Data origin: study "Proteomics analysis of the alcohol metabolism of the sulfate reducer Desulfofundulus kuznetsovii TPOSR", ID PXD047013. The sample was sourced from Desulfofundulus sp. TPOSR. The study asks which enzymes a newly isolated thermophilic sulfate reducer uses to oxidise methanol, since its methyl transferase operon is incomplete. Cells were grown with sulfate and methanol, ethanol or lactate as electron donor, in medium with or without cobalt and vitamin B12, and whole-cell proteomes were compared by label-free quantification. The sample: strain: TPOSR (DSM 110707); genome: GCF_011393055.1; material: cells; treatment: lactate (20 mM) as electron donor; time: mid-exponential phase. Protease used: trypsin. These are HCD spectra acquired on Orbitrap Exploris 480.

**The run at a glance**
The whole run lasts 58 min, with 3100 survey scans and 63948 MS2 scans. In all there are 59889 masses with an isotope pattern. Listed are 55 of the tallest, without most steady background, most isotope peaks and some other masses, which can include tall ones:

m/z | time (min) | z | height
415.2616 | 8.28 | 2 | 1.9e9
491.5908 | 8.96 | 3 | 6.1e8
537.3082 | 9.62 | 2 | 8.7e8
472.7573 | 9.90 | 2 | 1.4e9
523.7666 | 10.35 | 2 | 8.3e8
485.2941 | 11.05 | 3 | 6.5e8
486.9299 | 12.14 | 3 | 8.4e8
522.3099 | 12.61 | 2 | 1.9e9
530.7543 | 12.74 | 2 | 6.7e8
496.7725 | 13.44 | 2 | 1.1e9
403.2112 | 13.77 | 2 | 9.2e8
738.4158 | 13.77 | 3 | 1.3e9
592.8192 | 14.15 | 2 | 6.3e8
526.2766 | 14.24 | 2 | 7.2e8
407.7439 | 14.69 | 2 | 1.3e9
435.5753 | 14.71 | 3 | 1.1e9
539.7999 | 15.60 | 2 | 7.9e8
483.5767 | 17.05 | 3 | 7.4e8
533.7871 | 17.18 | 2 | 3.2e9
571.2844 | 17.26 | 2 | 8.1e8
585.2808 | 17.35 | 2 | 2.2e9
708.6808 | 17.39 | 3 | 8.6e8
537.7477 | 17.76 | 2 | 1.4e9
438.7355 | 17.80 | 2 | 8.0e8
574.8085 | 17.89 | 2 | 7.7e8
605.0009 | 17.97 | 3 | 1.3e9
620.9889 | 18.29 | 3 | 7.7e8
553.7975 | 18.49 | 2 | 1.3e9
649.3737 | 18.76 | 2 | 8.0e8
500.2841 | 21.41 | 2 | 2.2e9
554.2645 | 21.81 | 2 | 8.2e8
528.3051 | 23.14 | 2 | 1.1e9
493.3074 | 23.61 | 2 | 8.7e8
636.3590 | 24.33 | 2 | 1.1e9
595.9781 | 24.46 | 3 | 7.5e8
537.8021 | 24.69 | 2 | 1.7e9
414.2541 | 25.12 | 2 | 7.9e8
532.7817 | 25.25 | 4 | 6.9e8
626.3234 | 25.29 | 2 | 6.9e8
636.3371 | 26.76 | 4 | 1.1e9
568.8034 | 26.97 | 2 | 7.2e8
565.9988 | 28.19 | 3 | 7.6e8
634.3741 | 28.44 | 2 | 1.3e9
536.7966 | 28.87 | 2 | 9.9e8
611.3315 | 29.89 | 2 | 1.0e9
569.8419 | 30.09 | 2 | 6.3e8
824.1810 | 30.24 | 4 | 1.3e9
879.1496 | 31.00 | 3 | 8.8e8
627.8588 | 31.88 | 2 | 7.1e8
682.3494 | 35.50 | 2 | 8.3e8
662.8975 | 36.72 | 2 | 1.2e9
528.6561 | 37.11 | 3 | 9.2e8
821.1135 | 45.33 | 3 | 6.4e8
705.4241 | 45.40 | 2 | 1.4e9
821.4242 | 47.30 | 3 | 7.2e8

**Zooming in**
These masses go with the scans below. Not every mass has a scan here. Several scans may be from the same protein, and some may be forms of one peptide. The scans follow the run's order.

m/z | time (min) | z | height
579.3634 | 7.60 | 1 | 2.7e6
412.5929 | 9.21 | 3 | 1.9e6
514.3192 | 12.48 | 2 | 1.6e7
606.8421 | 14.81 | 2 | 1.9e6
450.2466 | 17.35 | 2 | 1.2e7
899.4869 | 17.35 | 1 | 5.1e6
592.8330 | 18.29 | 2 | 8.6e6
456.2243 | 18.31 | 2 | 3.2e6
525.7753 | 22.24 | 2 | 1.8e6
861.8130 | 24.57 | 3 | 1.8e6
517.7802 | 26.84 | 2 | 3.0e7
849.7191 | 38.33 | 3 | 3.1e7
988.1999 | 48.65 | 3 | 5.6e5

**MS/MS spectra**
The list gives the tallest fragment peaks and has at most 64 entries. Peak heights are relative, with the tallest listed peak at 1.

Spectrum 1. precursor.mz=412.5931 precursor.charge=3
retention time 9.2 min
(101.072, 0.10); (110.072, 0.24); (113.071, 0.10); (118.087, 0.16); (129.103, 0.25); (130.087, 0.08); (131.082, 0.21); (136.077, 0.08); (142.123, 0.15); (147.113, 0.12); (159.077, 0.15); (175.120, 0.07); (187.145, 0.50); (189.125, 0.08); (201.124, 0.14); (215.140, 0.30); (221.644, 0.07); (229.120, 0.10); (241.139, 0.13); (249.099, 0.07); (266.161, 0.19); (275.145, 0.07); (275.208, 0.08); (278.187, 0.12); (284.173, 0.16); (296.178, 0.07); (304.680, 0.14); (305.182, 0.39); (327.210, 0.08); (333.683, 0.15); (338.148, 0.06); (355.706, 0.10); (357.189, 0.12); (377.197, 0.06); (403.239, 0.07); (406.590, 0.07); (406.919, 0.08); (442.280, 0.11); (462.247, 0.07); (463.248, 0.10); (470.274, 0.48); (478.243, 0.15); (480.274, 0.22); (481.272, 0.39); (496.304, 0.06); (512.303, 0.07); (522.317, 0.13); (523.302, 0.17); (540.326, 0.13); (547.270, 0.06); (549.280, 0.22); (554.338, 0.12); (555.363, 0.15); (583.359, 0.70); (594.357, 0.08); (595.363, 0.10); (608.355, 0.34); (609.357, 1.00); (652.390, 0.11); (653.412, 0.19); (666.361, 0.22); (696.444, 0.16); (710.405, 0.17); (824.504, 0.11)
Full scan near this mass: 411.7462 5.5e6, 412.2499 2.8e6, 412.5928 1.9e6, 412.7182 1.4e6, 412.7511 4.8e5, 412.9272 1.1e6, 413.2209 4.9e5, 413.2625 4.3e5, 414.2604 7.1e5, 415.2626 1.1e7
Candidates, best first:
#1 ARELLLQHKK: 99%
From: Cobalt-precorrin 3 C17-methyltransferase (SAMN02745219_00950, A0A1M6DKQ3, Desulfofundulus thermosubterraneus)
Peak annotations: 101.07: imm Q, 110.07: imm H, 129.10: y1-H2O+, 130.09: y1-NH3+, 147.11: y1+, 275.21: y2+, 327.21: y5++, 357.19: b3+, 406.59: parent-H2O+++, 406.92: parent-NH3+++, 442.28: a4+, 470.27: b4+, 496.30: y8-NH3++, 522.32: y4-H2O+, 523.30: y4-NH3+, 540.33: y4+, 555.36: a5+, 583.36: b5+, 653.41: y5+, 696.44: b6+, 824.50: b7+

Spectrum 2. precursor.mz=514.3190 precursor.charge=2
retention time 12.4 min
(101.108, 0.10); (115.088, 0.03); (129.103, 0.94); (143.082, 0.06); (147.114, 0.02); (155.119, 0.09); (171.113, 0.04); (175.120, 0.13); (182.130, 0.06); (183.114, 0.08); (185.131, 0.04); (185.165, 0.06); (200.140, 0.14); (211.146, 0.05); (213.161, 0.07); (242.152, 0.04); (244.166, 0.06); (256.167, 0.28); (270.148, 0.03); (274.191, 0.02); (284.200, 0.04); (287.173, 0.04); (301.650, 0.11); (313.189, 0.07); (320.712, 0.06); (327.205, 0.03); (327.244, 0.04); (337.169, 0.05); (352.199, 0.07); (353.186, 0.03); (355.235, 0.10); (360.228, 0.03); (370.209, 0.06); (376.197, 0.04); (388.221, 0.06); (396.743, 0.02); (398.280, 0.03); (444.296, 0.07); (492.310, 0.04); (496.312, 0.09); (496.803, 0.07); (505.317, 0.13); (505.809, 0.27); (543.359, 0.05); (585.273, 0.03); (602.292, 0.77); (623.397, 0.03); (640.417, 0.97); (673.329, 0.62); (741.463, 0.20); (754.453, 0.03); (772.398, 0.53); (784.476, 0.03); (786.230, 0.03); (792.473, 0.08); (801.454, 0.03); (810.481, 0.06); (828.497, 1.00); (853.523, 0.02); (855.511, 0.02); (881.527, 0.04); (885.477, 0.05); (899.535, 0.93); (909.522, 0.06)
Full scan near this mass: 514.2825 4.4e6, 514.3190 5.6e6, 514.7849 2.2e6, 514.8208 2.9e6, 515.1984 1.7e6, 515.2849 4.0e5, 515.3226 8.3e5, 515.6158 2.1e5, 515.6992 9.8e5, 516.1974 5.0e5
Candidates, best first:
#1 KASTPVGIVR: 99%
From: Cobalt-precorrin 3 C17-methyltransferase (SAMN02745219_00950, A0A1M6DKQ3, Desulfofundulus thermosubterraneus)
Peak annotations: 101.11: a1+, 171.11: int. GI, 175.12: y1+, 182.13: b2-H2O+, 183.11: b2-NH3+, 185.17: int. IV-CO, 200.14: b2+, 213.16: int. IV, 270.15: b3-NH3+, 274.19: y2+, 287.17: b3+, 320.71: y6++, 360.23: a4+, 370.21: b4-H2O+, 388.22: b4+, 444.30: y4+, 505.32: parent-H2O++, 505.81: parent-NH3++, 543.36: y5+, 623.40: y6-NH3+, 640.42: y6+, 741.46: y7+, 754.45: b8+, 810.48: y8-H2O+, 828.50: y8+, 853.52: b9+, 881.53: y9-H2O+, 899.54: y9+

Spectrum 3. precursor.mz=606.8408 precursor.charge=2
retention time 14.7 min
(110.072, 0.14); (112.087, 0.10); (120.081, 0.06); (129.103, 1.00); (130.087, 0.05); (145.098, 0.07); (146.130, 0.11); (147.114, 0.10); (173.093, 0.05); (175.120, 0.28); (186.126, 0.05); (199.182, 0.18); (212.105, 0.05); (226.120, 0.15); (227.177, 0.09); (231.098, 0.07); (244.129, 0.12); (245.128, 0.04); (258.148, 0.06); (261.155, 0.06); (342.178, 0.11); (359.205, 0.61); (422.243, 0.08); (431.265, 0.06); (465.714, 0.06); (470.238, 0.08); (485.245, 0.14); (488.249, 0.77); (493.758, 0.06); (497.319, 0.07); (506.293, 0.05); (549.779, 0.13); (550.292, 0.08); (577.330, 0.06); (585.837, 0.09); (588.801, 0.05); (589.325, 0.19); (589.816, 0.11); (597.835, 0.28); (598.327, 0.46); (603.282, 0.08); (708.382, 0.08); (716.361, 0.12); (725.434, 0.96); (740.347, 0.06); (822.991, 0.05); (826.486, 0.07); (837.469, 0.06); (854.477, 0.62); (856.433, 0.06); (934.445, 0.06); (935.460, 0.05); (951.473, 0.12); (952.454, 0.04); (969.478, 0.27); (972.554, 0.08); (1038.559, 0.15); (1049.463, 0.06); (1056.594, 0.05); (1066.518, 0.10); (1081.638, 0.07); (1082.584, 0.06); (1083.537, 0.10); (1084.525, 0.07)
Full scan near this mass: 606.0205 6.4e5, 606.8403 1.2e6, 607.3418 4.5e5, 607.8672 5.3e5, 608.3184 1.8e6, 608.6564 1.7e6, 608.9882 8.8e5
Candidates, best first:
#1 LLNRLDEPSR: 99%
From: Putative ABC transport system ATP-binding protein (SAMN02745219_00156, A0A1M6AI33, Desulfofundulus thermosubterraneus)
Peak annotations: 112.09: imm R-NH3, 175.12: y1+, 199.18: a2+, 227.18: b2+, 245.13: y2-NH3+, 342.18: y3-NH3+, 359.21: y3+, 470.24: y4-H2O+, 485.25: y8-NH3++, 488.25: y4+, 493.76: y8++, 497.32: b4+, 597.84: parent-H2O++, 598.33: parent-NH3++, 603.28: y5+, 716.36: y6+, 725.43: b6+, 826.49: a7+, 854.48: b7+, 969.48: y8-NH3+, 1038.56: b9+

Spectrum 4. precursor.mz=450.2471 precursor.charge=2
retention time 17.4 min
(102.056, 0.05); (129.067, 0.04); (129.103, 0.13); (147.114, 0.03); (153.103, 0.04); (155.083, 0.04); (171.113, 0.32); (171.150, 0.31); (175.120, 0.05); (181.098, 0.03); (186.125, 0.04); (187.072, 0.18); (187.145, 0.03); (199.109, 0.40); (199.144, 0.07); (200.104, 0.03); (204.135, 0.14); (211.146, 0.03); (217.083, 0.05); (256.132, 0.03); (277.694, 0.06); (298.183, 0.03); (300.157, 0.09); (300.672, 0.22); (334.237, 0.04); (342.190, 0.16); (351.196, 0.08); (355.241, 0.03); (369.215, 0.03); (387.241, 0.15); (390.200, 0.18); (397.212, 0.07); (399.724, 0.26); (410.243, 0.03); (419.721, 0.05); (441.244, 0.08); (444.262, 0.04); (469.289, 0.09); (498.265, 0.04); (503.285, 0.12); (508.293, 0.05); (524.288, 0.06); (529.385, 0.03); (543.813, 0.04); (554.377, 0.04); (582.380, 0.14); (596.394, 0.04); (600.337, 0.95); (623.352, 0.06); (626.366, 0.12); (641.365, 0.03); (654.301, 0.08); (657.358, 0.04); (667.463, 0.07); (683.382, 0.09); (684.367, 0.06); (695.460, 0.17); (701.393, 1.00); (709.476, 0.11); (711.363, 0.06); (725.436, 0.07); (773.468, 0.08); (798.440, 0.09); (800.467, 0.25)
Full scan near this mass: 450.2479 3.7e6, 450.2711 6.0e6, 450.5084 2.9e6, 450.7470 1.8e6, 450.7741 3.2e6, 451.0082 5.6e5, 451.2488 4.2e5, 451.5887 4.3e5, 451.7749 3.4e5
Candidates, best first:
#1 TPTPLGEGK: 99%
From: Formate--tetrahydrofolate ligase (fhs, A0A1M6DXT7, Desulfofundulus thermosubterraneus)
Peak annotations: 102.06: imm E, 129.10: y1-H2O+, 147.11: y1+, 171.11: a2+, 181.10: b2-H2O+, 186.13: y2-H2O+, 187.07: int. GE, 199.11: b2+, 204.14: y2+, 211.15: int. PL, 300.16: b3+, 300.67: y6++, 342.19: y7-H2O++, 351.20: y7++, 369.22: a4+, 390.20: y4+, 397.21: b4+, 399.72: y8++, 441.24: parent-H2O++, 503.29: y5+, 600.34: y6+, 683.38: y7-H2O+, 701.39: y7+, 798.44: y8+

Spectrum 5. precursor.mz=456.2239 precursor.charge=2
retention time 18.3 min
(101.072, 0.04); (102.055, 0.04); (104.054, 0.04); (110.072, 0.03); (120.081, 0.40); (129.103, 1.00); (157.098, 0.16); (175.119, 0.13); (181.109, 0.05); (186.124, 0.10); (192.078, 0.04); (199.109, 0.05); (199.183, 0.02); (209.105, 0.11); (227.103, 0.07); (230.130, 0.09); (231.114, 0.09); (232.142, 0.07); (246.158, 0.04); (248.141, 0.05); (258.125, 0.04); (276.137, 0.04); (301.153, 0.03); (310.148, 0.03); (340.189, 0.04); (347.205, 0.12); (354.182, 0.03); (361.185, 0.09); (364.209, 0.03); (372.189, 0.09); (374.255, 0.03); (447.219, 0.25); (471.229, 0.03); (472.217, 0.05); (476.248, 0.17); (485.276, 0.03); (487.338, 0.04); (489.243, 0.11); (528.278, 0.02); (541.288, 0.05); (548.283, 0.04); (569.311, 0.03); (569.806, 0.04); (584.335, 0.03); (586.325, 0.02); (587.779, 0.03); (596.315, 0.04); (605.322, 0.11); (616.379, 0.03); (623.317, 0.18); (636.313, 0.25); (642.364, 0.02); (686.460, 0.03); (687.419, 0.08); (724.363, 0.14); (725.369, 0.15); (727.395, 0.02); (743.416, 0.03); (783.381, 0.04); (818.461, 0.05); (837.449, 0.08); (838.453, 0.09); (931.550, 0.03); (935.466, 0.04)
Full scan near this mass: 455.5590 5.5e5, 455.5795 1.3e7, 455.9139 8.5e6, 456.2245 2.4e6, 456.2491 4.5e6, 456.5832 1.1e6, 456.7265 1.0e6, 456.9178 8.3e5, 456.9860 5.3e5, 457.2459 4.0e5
Candidates, best first:
#1 QFFQEGR: 99%
From: Putative ABC transport system ATP-binding protein (SAMN02745219_00156, A0A1M6AI33, Desulfofundulus thermosubterraneus)
Peak annotations: 101.07: a1+, 102.06: imm E, 120.08: imm F, 175.12: y1+, 232.14: y2+, 248.14: a2+, 258.13: b2-H2O+, 276.14: b2+, 310.15: y5-NH3++, 361.19: y3+, 447.22: parent-H2O++, 471.23: y4-H2O+, 472.22: y4-NH3+, 489.24: y4+, 636.31: y5+, 783.38: y6+

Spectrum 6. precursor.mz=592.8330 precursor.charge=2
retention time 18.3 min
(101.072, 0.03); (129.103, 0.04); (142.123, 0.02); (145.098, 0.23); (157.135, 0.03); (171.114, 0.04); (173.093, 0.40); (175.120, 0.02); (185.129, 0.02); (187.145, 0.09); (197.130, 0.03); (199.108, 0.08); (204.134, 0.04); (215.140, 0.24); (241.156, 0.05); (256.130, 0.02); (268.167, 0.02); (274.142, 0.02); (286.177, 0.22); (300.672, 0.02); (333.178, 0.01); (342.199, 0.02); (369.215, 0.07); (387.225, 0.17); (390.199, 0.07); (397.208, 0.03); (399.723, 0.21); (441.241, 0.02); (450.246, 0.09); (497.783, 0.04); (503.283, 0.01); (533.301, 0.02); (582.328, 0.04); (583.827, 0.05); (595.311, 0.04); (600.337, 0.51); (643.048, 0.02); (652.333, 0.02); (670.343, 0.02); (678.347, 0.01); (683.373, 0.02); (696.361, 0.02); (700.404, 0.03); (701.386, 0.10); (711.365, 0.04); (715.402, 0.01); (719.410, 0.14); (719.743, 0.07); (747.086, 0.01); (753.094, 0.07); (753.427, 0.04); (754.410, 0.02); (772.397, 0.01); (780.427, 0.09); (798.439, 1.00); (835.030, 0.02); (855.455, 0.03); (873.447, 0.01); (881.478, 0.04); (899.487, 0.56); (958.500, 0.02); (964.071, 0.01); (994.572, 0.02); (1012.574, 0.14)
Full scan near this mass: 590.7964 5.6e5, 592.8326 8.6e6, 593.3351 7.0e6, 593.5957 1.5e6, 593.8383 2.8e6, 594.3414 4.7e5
Against scan 4, this peptide measures about 285.17 Da heavier. The peaks in common include scan 4's y2+, y4+, y5+, y6+, y6++, y7+, y8+ and y8++.
Candidates, best first:
#1 TAITPTPLGEGK: 99%
From: Formate--tetrahydrofolate ligase (fhs, A0A1M6DXT7, Desulfofundulus thermosubterraneus)
Peak annotations: 129.10: y1-H2O+, 145.10: a2+, 157.14: int. AI-CO, 171.11: int. LG, 173.09: b2+, 185.13: int. AI, 187.15: int. IT-CO, 197.13: int. IT-H2O, 199.11: int. TP, 204.13: y2+, 215.14: int. IT, 268.17: b3-H2O+, 286.18: b3+, 300.67: y6++, 333.18: y3+, 369.22: b4-H2O+, 387.23: b4+, 390.20: y4+, 397.21: int. TPTP, 399.72: y8++, 441.24: y9-H2O++, 450.25: y9++, 497.78: y10-H2O++, 503.28: y5+, 533.30: y11-H2O++, 582.33: y6-H2O+, 583.83: parent-H2O++, 595.31: int. PTPLGE, 600.34: y6+, 683.37: y7-H2O+, 701.39: y7+, 780.43: y8-H2O+, 798.44: y8+, 881.48: y9-H2O+, 899.49: y9+, 1012.57: y10+

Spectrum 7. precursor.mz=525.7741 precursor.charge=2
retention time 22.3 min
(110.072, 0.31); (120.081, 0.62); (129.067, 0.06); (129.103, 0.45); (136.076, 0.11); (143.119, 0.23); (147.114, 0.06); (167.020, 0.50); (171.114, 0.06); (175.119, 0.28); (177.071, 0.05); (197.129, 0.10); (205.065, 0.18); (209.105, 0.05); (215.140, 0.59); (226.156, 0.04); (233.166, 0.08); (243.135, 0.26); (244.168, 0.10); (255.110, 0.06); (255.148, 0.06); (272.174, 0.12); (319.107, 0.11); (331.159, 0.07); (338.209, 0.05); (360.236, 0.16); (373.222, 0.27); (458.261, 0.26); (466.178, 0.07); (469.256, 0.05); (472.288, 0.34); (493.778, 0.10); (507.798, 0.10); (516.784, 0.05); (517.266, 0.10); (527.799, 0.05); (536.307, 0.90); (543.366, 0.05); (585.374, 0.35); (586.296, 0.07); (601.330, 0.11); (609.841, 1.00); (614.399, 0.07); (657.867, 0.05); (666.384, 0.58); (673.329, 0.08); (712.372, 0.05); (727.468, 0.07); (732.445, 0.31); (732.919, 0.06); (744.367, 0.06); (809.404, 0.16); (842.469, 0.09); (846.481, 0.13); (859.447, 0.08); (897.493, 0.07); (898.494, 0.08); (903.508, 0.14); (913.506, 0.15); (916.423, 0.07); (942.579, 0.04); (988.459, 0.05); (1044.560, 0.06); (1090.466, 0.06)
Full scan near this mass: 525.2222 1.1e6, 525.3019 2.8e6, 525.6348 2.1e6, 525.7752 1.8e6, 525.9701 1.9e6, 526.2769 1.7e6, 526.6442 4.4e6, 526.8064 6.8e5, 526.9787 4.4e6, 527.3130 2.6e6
Candidates, best first:
#1 M(ox)GNFLVTPR: 99%
From: Cobalt-precorrin 3 C17-methyltransferase (SAMN02745219_00950, A0A1M6DKQ3, Desulfofundulus thermosubterraneus)
Peak annotations: 120.08: imm F, 175.12: y1+, 177.07: a2+, 205.07: b2+, 255.11: b3-CH4SO+, 255.15: y2-NH3+, 272.17: y2+, 319.11: b3+, 373.22: y3+, 466.18: b4+, 472.29: y4+, 493.78: parent-CH4SO++, 517.27: parent-NH3++, 585.37: y5+, 732.45: y6+, 846.48: y7+, 903.51: y8+

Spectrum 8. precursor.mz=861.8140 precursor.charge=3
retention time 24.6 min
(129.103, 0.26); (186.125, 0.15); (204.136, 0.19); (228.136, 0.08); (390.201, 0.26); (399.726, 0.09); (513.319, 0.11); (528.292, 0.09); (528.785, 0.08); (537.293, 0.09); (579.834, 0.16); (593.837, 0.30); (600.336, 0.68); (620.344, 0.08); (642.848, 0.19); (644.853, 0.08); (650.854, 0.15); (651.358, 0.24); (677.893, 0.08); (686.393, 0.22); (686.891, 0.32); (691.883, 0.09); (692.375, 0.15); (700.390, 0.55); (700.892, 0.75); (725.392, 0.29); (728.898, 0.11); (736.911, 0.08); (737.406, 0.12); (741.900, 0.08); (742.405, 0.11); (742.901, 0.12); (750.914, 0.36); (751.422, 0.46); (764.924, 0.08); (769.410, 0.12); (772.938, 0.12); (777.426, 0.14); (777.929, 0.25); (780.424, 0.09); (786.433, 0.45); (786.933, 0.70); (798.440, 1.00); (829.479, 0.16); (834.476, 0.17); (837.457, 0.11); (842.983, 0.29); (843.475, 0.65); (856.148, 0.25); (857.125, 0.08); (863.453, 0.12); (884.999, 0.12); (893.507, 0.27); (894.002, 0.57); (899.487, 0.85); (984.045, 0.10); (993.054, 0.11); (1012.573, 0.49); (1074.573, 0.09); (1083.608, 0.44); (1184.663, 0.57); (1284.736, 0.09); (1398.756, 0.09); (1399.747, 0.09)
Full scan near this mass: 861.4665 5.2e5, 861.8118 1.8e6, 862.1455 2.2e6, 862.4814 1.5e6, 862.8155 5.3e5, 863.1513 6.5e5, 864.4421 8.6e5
Compared with scan 6, the neutral mass is about 1398.77 Da heavier. The peaks in common include scan 6's y2+, y4+, y6+, y8+, y8++, y9+ and y10+.
Candidates, best first:
#1 LKDRPN(deam)GKYINVTAITPTPLGEGK: 95%
From: Formate--tetrahydrofolate ligase (fhs, A0A1M6DXT7, Desulfofundulus thermosubterraneus)
Peak annotations: 129.10: y1-H2O+, 186.13: y2-H2O+, 204.14: y2+, 228.14: int. IN, 390.20: y4+, 399.73: y8++, 513.32: b4+, 528.29: b9-H2O++, 528.79: b9-NH3++, 537.29: b9++, 593.84: b10++, 600.34: y6+, 650.85: b11++, 651.36: b11++ M+1, 691.88: b12-NH3++, 700.39: b12++, 700.89: b12++ M+1, 725.39: b6+, 741.90: b13-H2O++, 742.41: b13-NH3++, 742.90: b13-NH3++ M+1, 750.91: b13++, 751.42: b13++ M+1, 777.43: b14-H2O++, 777.93: b14-NH3++, 780.42: y8-H2O+, 786.43: b14++, 786.93: b14++ M+1, 798.44: y8+, 834.48: b15-NH3++, 837.46: y16++, 842.98: b15++, 856.15: parent-NH3+++, 885.00: b16-NH3++, 893.51: b16++, 894.00: b16++ M+1, 899.49: y9+, 984.05: b18-NH3++, 1012.57: y10+, 1083.61: y11+, 1184.66: y12+

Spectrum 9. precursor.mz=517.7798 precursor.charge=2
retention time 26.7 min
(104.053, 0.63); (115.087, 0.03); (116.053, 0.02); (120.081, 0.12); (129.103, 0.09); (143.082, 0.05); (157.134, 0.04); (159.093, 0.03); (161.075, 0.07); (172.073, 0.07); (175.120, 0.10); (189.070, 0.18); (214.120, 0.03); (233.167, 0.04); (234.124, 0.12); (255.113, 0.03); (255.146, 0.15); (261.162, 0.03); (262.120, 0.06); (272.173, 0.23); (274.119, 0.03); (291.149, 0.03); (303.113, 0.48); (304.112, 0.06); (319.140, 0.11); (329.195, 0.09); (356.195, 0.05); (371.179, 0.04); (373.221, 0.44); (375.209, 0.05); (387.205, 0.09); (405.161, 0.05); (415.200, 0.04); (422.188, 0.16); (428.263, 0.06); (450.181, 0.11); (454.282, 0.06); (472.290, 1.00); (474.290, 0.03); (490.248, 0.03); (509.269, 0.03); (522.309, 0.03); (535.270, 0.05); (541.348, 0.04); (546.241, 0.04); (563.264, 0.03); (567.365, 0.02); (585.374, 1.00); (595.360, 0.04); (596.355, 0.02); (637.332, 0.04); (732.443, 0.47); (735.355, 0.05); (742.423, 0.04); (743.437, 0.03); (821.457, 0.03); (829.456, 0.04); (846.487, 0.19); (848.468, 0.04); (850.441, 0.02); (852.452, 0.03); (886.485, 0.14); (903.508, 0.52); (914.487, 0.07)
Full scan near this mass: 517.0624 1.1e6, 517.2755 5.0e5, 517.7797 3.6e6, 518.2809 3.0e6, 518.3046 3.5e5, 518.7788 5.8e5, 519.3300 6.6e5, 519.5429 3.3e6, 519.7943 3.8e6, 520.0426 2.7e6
Against scan 7, the neutral mass is about 15.99 Da lighter. Shared peaks include that scan's y1+, y2+, y3+, y4+, y5+, y6+, y7+ and y8+. Moved by the same mass: that scan's b2+ to 189.07, b3+ to 303.11, b4+ to 450.18.
Candidates, best first:
#1 MGNFLVTPR: 99%
From: Cobalt-precorrin 3 C17-methyltransferase (SAMN02745219_00950, A0A1M6DKQ3, Desulfofundulus thermosubterraneus)
Peak annotations: 104.05: imm M, 120.08: imm F, 161.08: a2+, 172.07: int. GN, 175.12: y1+, 189.07: b2+, 233.17: int. FL-CO, 234.12: int. NF-CO, 255.15: y2-NH3+, 261.16: int. FL, 262.12: int. NF, 272.17: y2+, 303.11: b3+, 319.14: int. GNF, 356.20: y3-NH3+, 373.22: y3+, 422.19: a4+, 450.18: b4+, 454.28: y4-H2O+, 472.29: y4+, 509.27: parent-NH3++, 535.27: a5+, 546.24: b5-NH3+, 563.26: b5+, 567.37: y5-H2O+, 585.37: y5+, 732.44: y6+, 829.46: y7-NH3+, 846.49: y7+, 886.49: y8-NH3+, 903.51: y8+

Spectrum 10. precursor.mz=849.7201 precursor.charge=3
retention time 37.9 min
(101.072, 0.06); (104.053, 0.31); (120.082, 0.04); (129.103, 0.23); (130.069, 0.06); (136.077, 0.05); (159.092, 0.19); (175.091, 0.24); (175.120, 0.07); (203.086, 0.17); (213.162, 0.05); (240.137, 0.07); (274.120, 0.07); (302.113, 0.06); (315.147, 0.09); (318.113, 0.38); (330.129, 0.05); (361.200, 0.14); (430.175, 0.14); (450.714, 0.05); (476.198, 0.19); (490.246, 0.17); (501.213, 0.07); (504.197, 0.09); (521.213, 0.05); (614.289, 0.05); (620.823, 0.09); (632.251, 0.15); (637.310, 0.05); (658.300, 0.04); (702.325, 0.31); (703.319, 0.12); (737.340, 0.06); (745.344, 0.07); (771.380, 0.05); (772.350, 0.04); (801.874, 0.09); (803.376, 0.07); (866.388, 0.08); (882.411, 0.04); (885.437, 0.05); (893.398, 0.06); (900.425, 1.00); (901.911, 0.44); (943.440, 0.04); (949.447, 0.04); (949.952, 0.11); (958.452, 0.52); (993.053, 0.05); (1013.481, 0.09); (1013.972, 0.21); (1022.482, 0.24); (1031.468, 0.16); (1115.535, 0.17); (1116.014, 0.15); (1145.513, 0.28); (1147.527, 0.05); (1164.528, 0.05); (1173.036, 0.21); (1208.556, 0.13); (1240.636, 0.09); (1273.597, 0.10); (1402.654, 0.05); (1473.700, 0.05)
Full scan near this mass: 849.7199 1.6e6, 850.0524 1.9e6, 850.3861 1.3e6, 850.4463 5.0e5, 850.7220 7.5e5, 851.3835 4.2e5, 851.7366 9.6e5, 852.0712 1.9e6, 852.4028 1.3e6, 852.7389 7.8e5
Candidates, best first:
#1 MADWQIAEEAEK(ac)NM(ox)PTPGEWR: 99%
From: Formate--tetrahydrofolate ligase (fhs, A0A1M6DXT7, Desulfofundulus thermosubterraneus)
Peak annotations: 101.07: imm Q, 104.05: imm M, 159.09: imm W, 175.09: a2+, 175.12: y1+, 203.09: b2+, 274.12: int. DW-CO, 302.11: int. DW, 315.15: int. WQ, 318.11: b3+, 330.13: int. AEE, 361.20: y2+, 430.18: int. DWQ, 476.20: a4+, 490.25: y3+, 501.21: int. ADWQ, 504.20: b4+, 632.25: b5+, 637.31: y10++, 737.34: y12++, 745.34: b6+, 801.87: y13++, 866.39: y14++, 893.40: y15-NH3++, 901.91: y15++, 949.45: y16-H2O++, 949.95: y16-NH3++, 958.45: y16++, 1013.48: y17-H2O++, 1013.97: y17-NH3++, 1022.48: y17++, 1115.54: y18++, 1145.51: b10+, 1164.53: y19-NH3++, 1173.04: y19++, 1208.56: y20++, 1273.60: y10+, 1402.65: y11+, 1473.70: y12+

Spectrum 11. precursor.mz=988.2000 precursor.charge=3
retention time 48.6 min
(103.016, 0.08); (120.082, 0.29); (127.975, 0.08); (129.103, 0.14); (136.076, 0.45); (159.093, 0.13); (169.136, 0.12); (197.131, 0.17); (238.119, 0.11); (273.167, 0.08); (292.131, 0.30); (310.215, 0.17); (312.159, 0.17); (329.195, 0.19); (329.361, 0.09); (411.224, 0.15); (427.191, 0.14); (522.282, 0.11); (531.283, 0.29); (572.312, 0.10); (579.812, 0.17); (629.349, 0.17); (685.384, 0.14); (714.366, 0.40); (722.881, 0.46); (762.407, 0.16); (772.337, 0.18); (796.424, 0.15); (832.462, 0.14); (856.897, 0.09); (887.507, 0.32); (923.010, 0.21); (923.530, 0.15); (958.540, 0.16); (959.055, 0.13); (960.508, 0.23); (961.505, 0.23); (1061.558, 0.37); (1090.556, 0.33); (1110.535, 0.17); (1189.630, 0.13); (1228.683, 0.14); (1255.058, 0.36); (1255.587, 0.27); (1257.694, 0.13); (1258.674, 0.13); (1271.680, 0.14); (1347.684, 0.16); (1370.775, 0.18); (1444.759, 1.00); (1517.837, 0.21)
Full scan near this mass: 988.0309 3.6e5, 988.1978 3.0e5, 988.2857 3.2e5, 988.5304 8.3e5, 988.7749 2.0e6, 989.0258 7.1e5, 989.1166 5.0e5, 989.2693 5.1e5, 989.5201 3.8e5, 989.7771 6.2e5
Candidates, best first:
#1 RQVGMLFQTPVLFPGTVEENLLYGPR isolated at M+1: 99%
From: Putative ABC transport system ATP-binding protein (SAMN02745219_00156, A0A1M6AI33, Desulfofundulus thermosubterraneus)
Peak annotations: 120.08: imm F, 136.08: imm Y, 169.14: int. PV-CO, 197.13: int. PV, 238.12: y4-NH3++, 310.22: int. PVL, 329.20: y3+, 522.28: b9-H2O++, 531.28: b9++, 572.31: b5+, 579.81: b10++, 629.35: b11++, 685.38: b6+, 714.37: y13-NH3++, 722.88: y13++, 796.42: y14++, 832.46: b7+, 960.51: b8+, 961.51: y8+, 1061.56: b9+, 1090.56: y9+, 1189.63: y10+, 1257.69: b11+, 1347.68: y12+, 1370.78: b12+, 1444.76: y13+, 1517.84: b13+

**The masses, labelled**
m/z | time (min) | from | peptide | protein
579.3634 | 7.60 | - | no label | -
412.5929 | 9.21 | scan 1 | ARELLLQHKK | Cobalt-precorrin 3 C17-methyltransferase (A0A1M6DKQ3)
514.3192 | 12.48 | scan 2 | KASTPVGIVR | Cobalt-precorrin 3 C17-methyltransferase (A0A1M6DKQ3)
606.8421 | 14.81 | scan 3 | LLNRLDEPSR | Putative ABC transport system ATP-binding protein (A0A1M6AI33)
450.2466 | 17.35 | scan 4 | TPTPLGEGK | fhs
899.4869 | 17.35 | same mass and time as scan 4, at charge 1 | TPTPLGEGK | fhs
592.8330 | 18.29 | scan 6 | TAITPTPLGEGK | fhs
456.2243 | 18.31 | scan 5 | QFFQEGR | Putative ABC transport system ATP-binding protein (A0A1M6AI33)
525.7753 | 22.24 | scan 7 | M(ox)GNFLVTPR | Cobalt-precorrin 3 C17-methyltransferase (A0A1M6DKQ3)
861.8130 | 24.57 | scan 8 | LKDRPN(deam)GKYINVTAITPTPLGEGK | fhs
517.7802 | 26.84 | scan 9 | MGNFLVTPR | Cobalt-precorrin 3 C17-methyltransferase (A0A1M6DKQ3)
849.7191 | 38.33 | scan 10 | MADWQIAEEAEK(ac)NM(ox)PTPGEWR | fhs
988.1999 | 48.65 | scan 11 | RQVGMLFQTPVLFPGTVEENLLYGPR isolated at M+1 | Putative ABC transport system ATP-binding protein (A0A1M6AI33)

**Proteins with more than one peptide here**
- Scans 1, 2, 7 and 9: 3 peptides of Cobalt-precorrin 3 C17-methyltransferase (SAMN02745219_00950, A0A1M6DKQ3, Desulfofundulus thermosubterraneus). These scans cover residues 172-190 and 228-236 of its 240 residues.
- Scans 3, 5 and 11: 3 peptides of Putative ABC transport system ATP-binding protein (SAMN02745219_00156, A0A1M6AI33, Desulfofundulus thermosubterraneus). These scans cover residues 57-66, 86-111 and 240-246 of its 258 residues.
- Scans 4, 6, 8 and 10: 4 peptides of Formate--tetrahydrofolate ligase (fhs, A0A1M6DXT7, Desulfofundulus thermosubterraneus). These scans cover residues 8-28 and 56-79 of its 586 residues.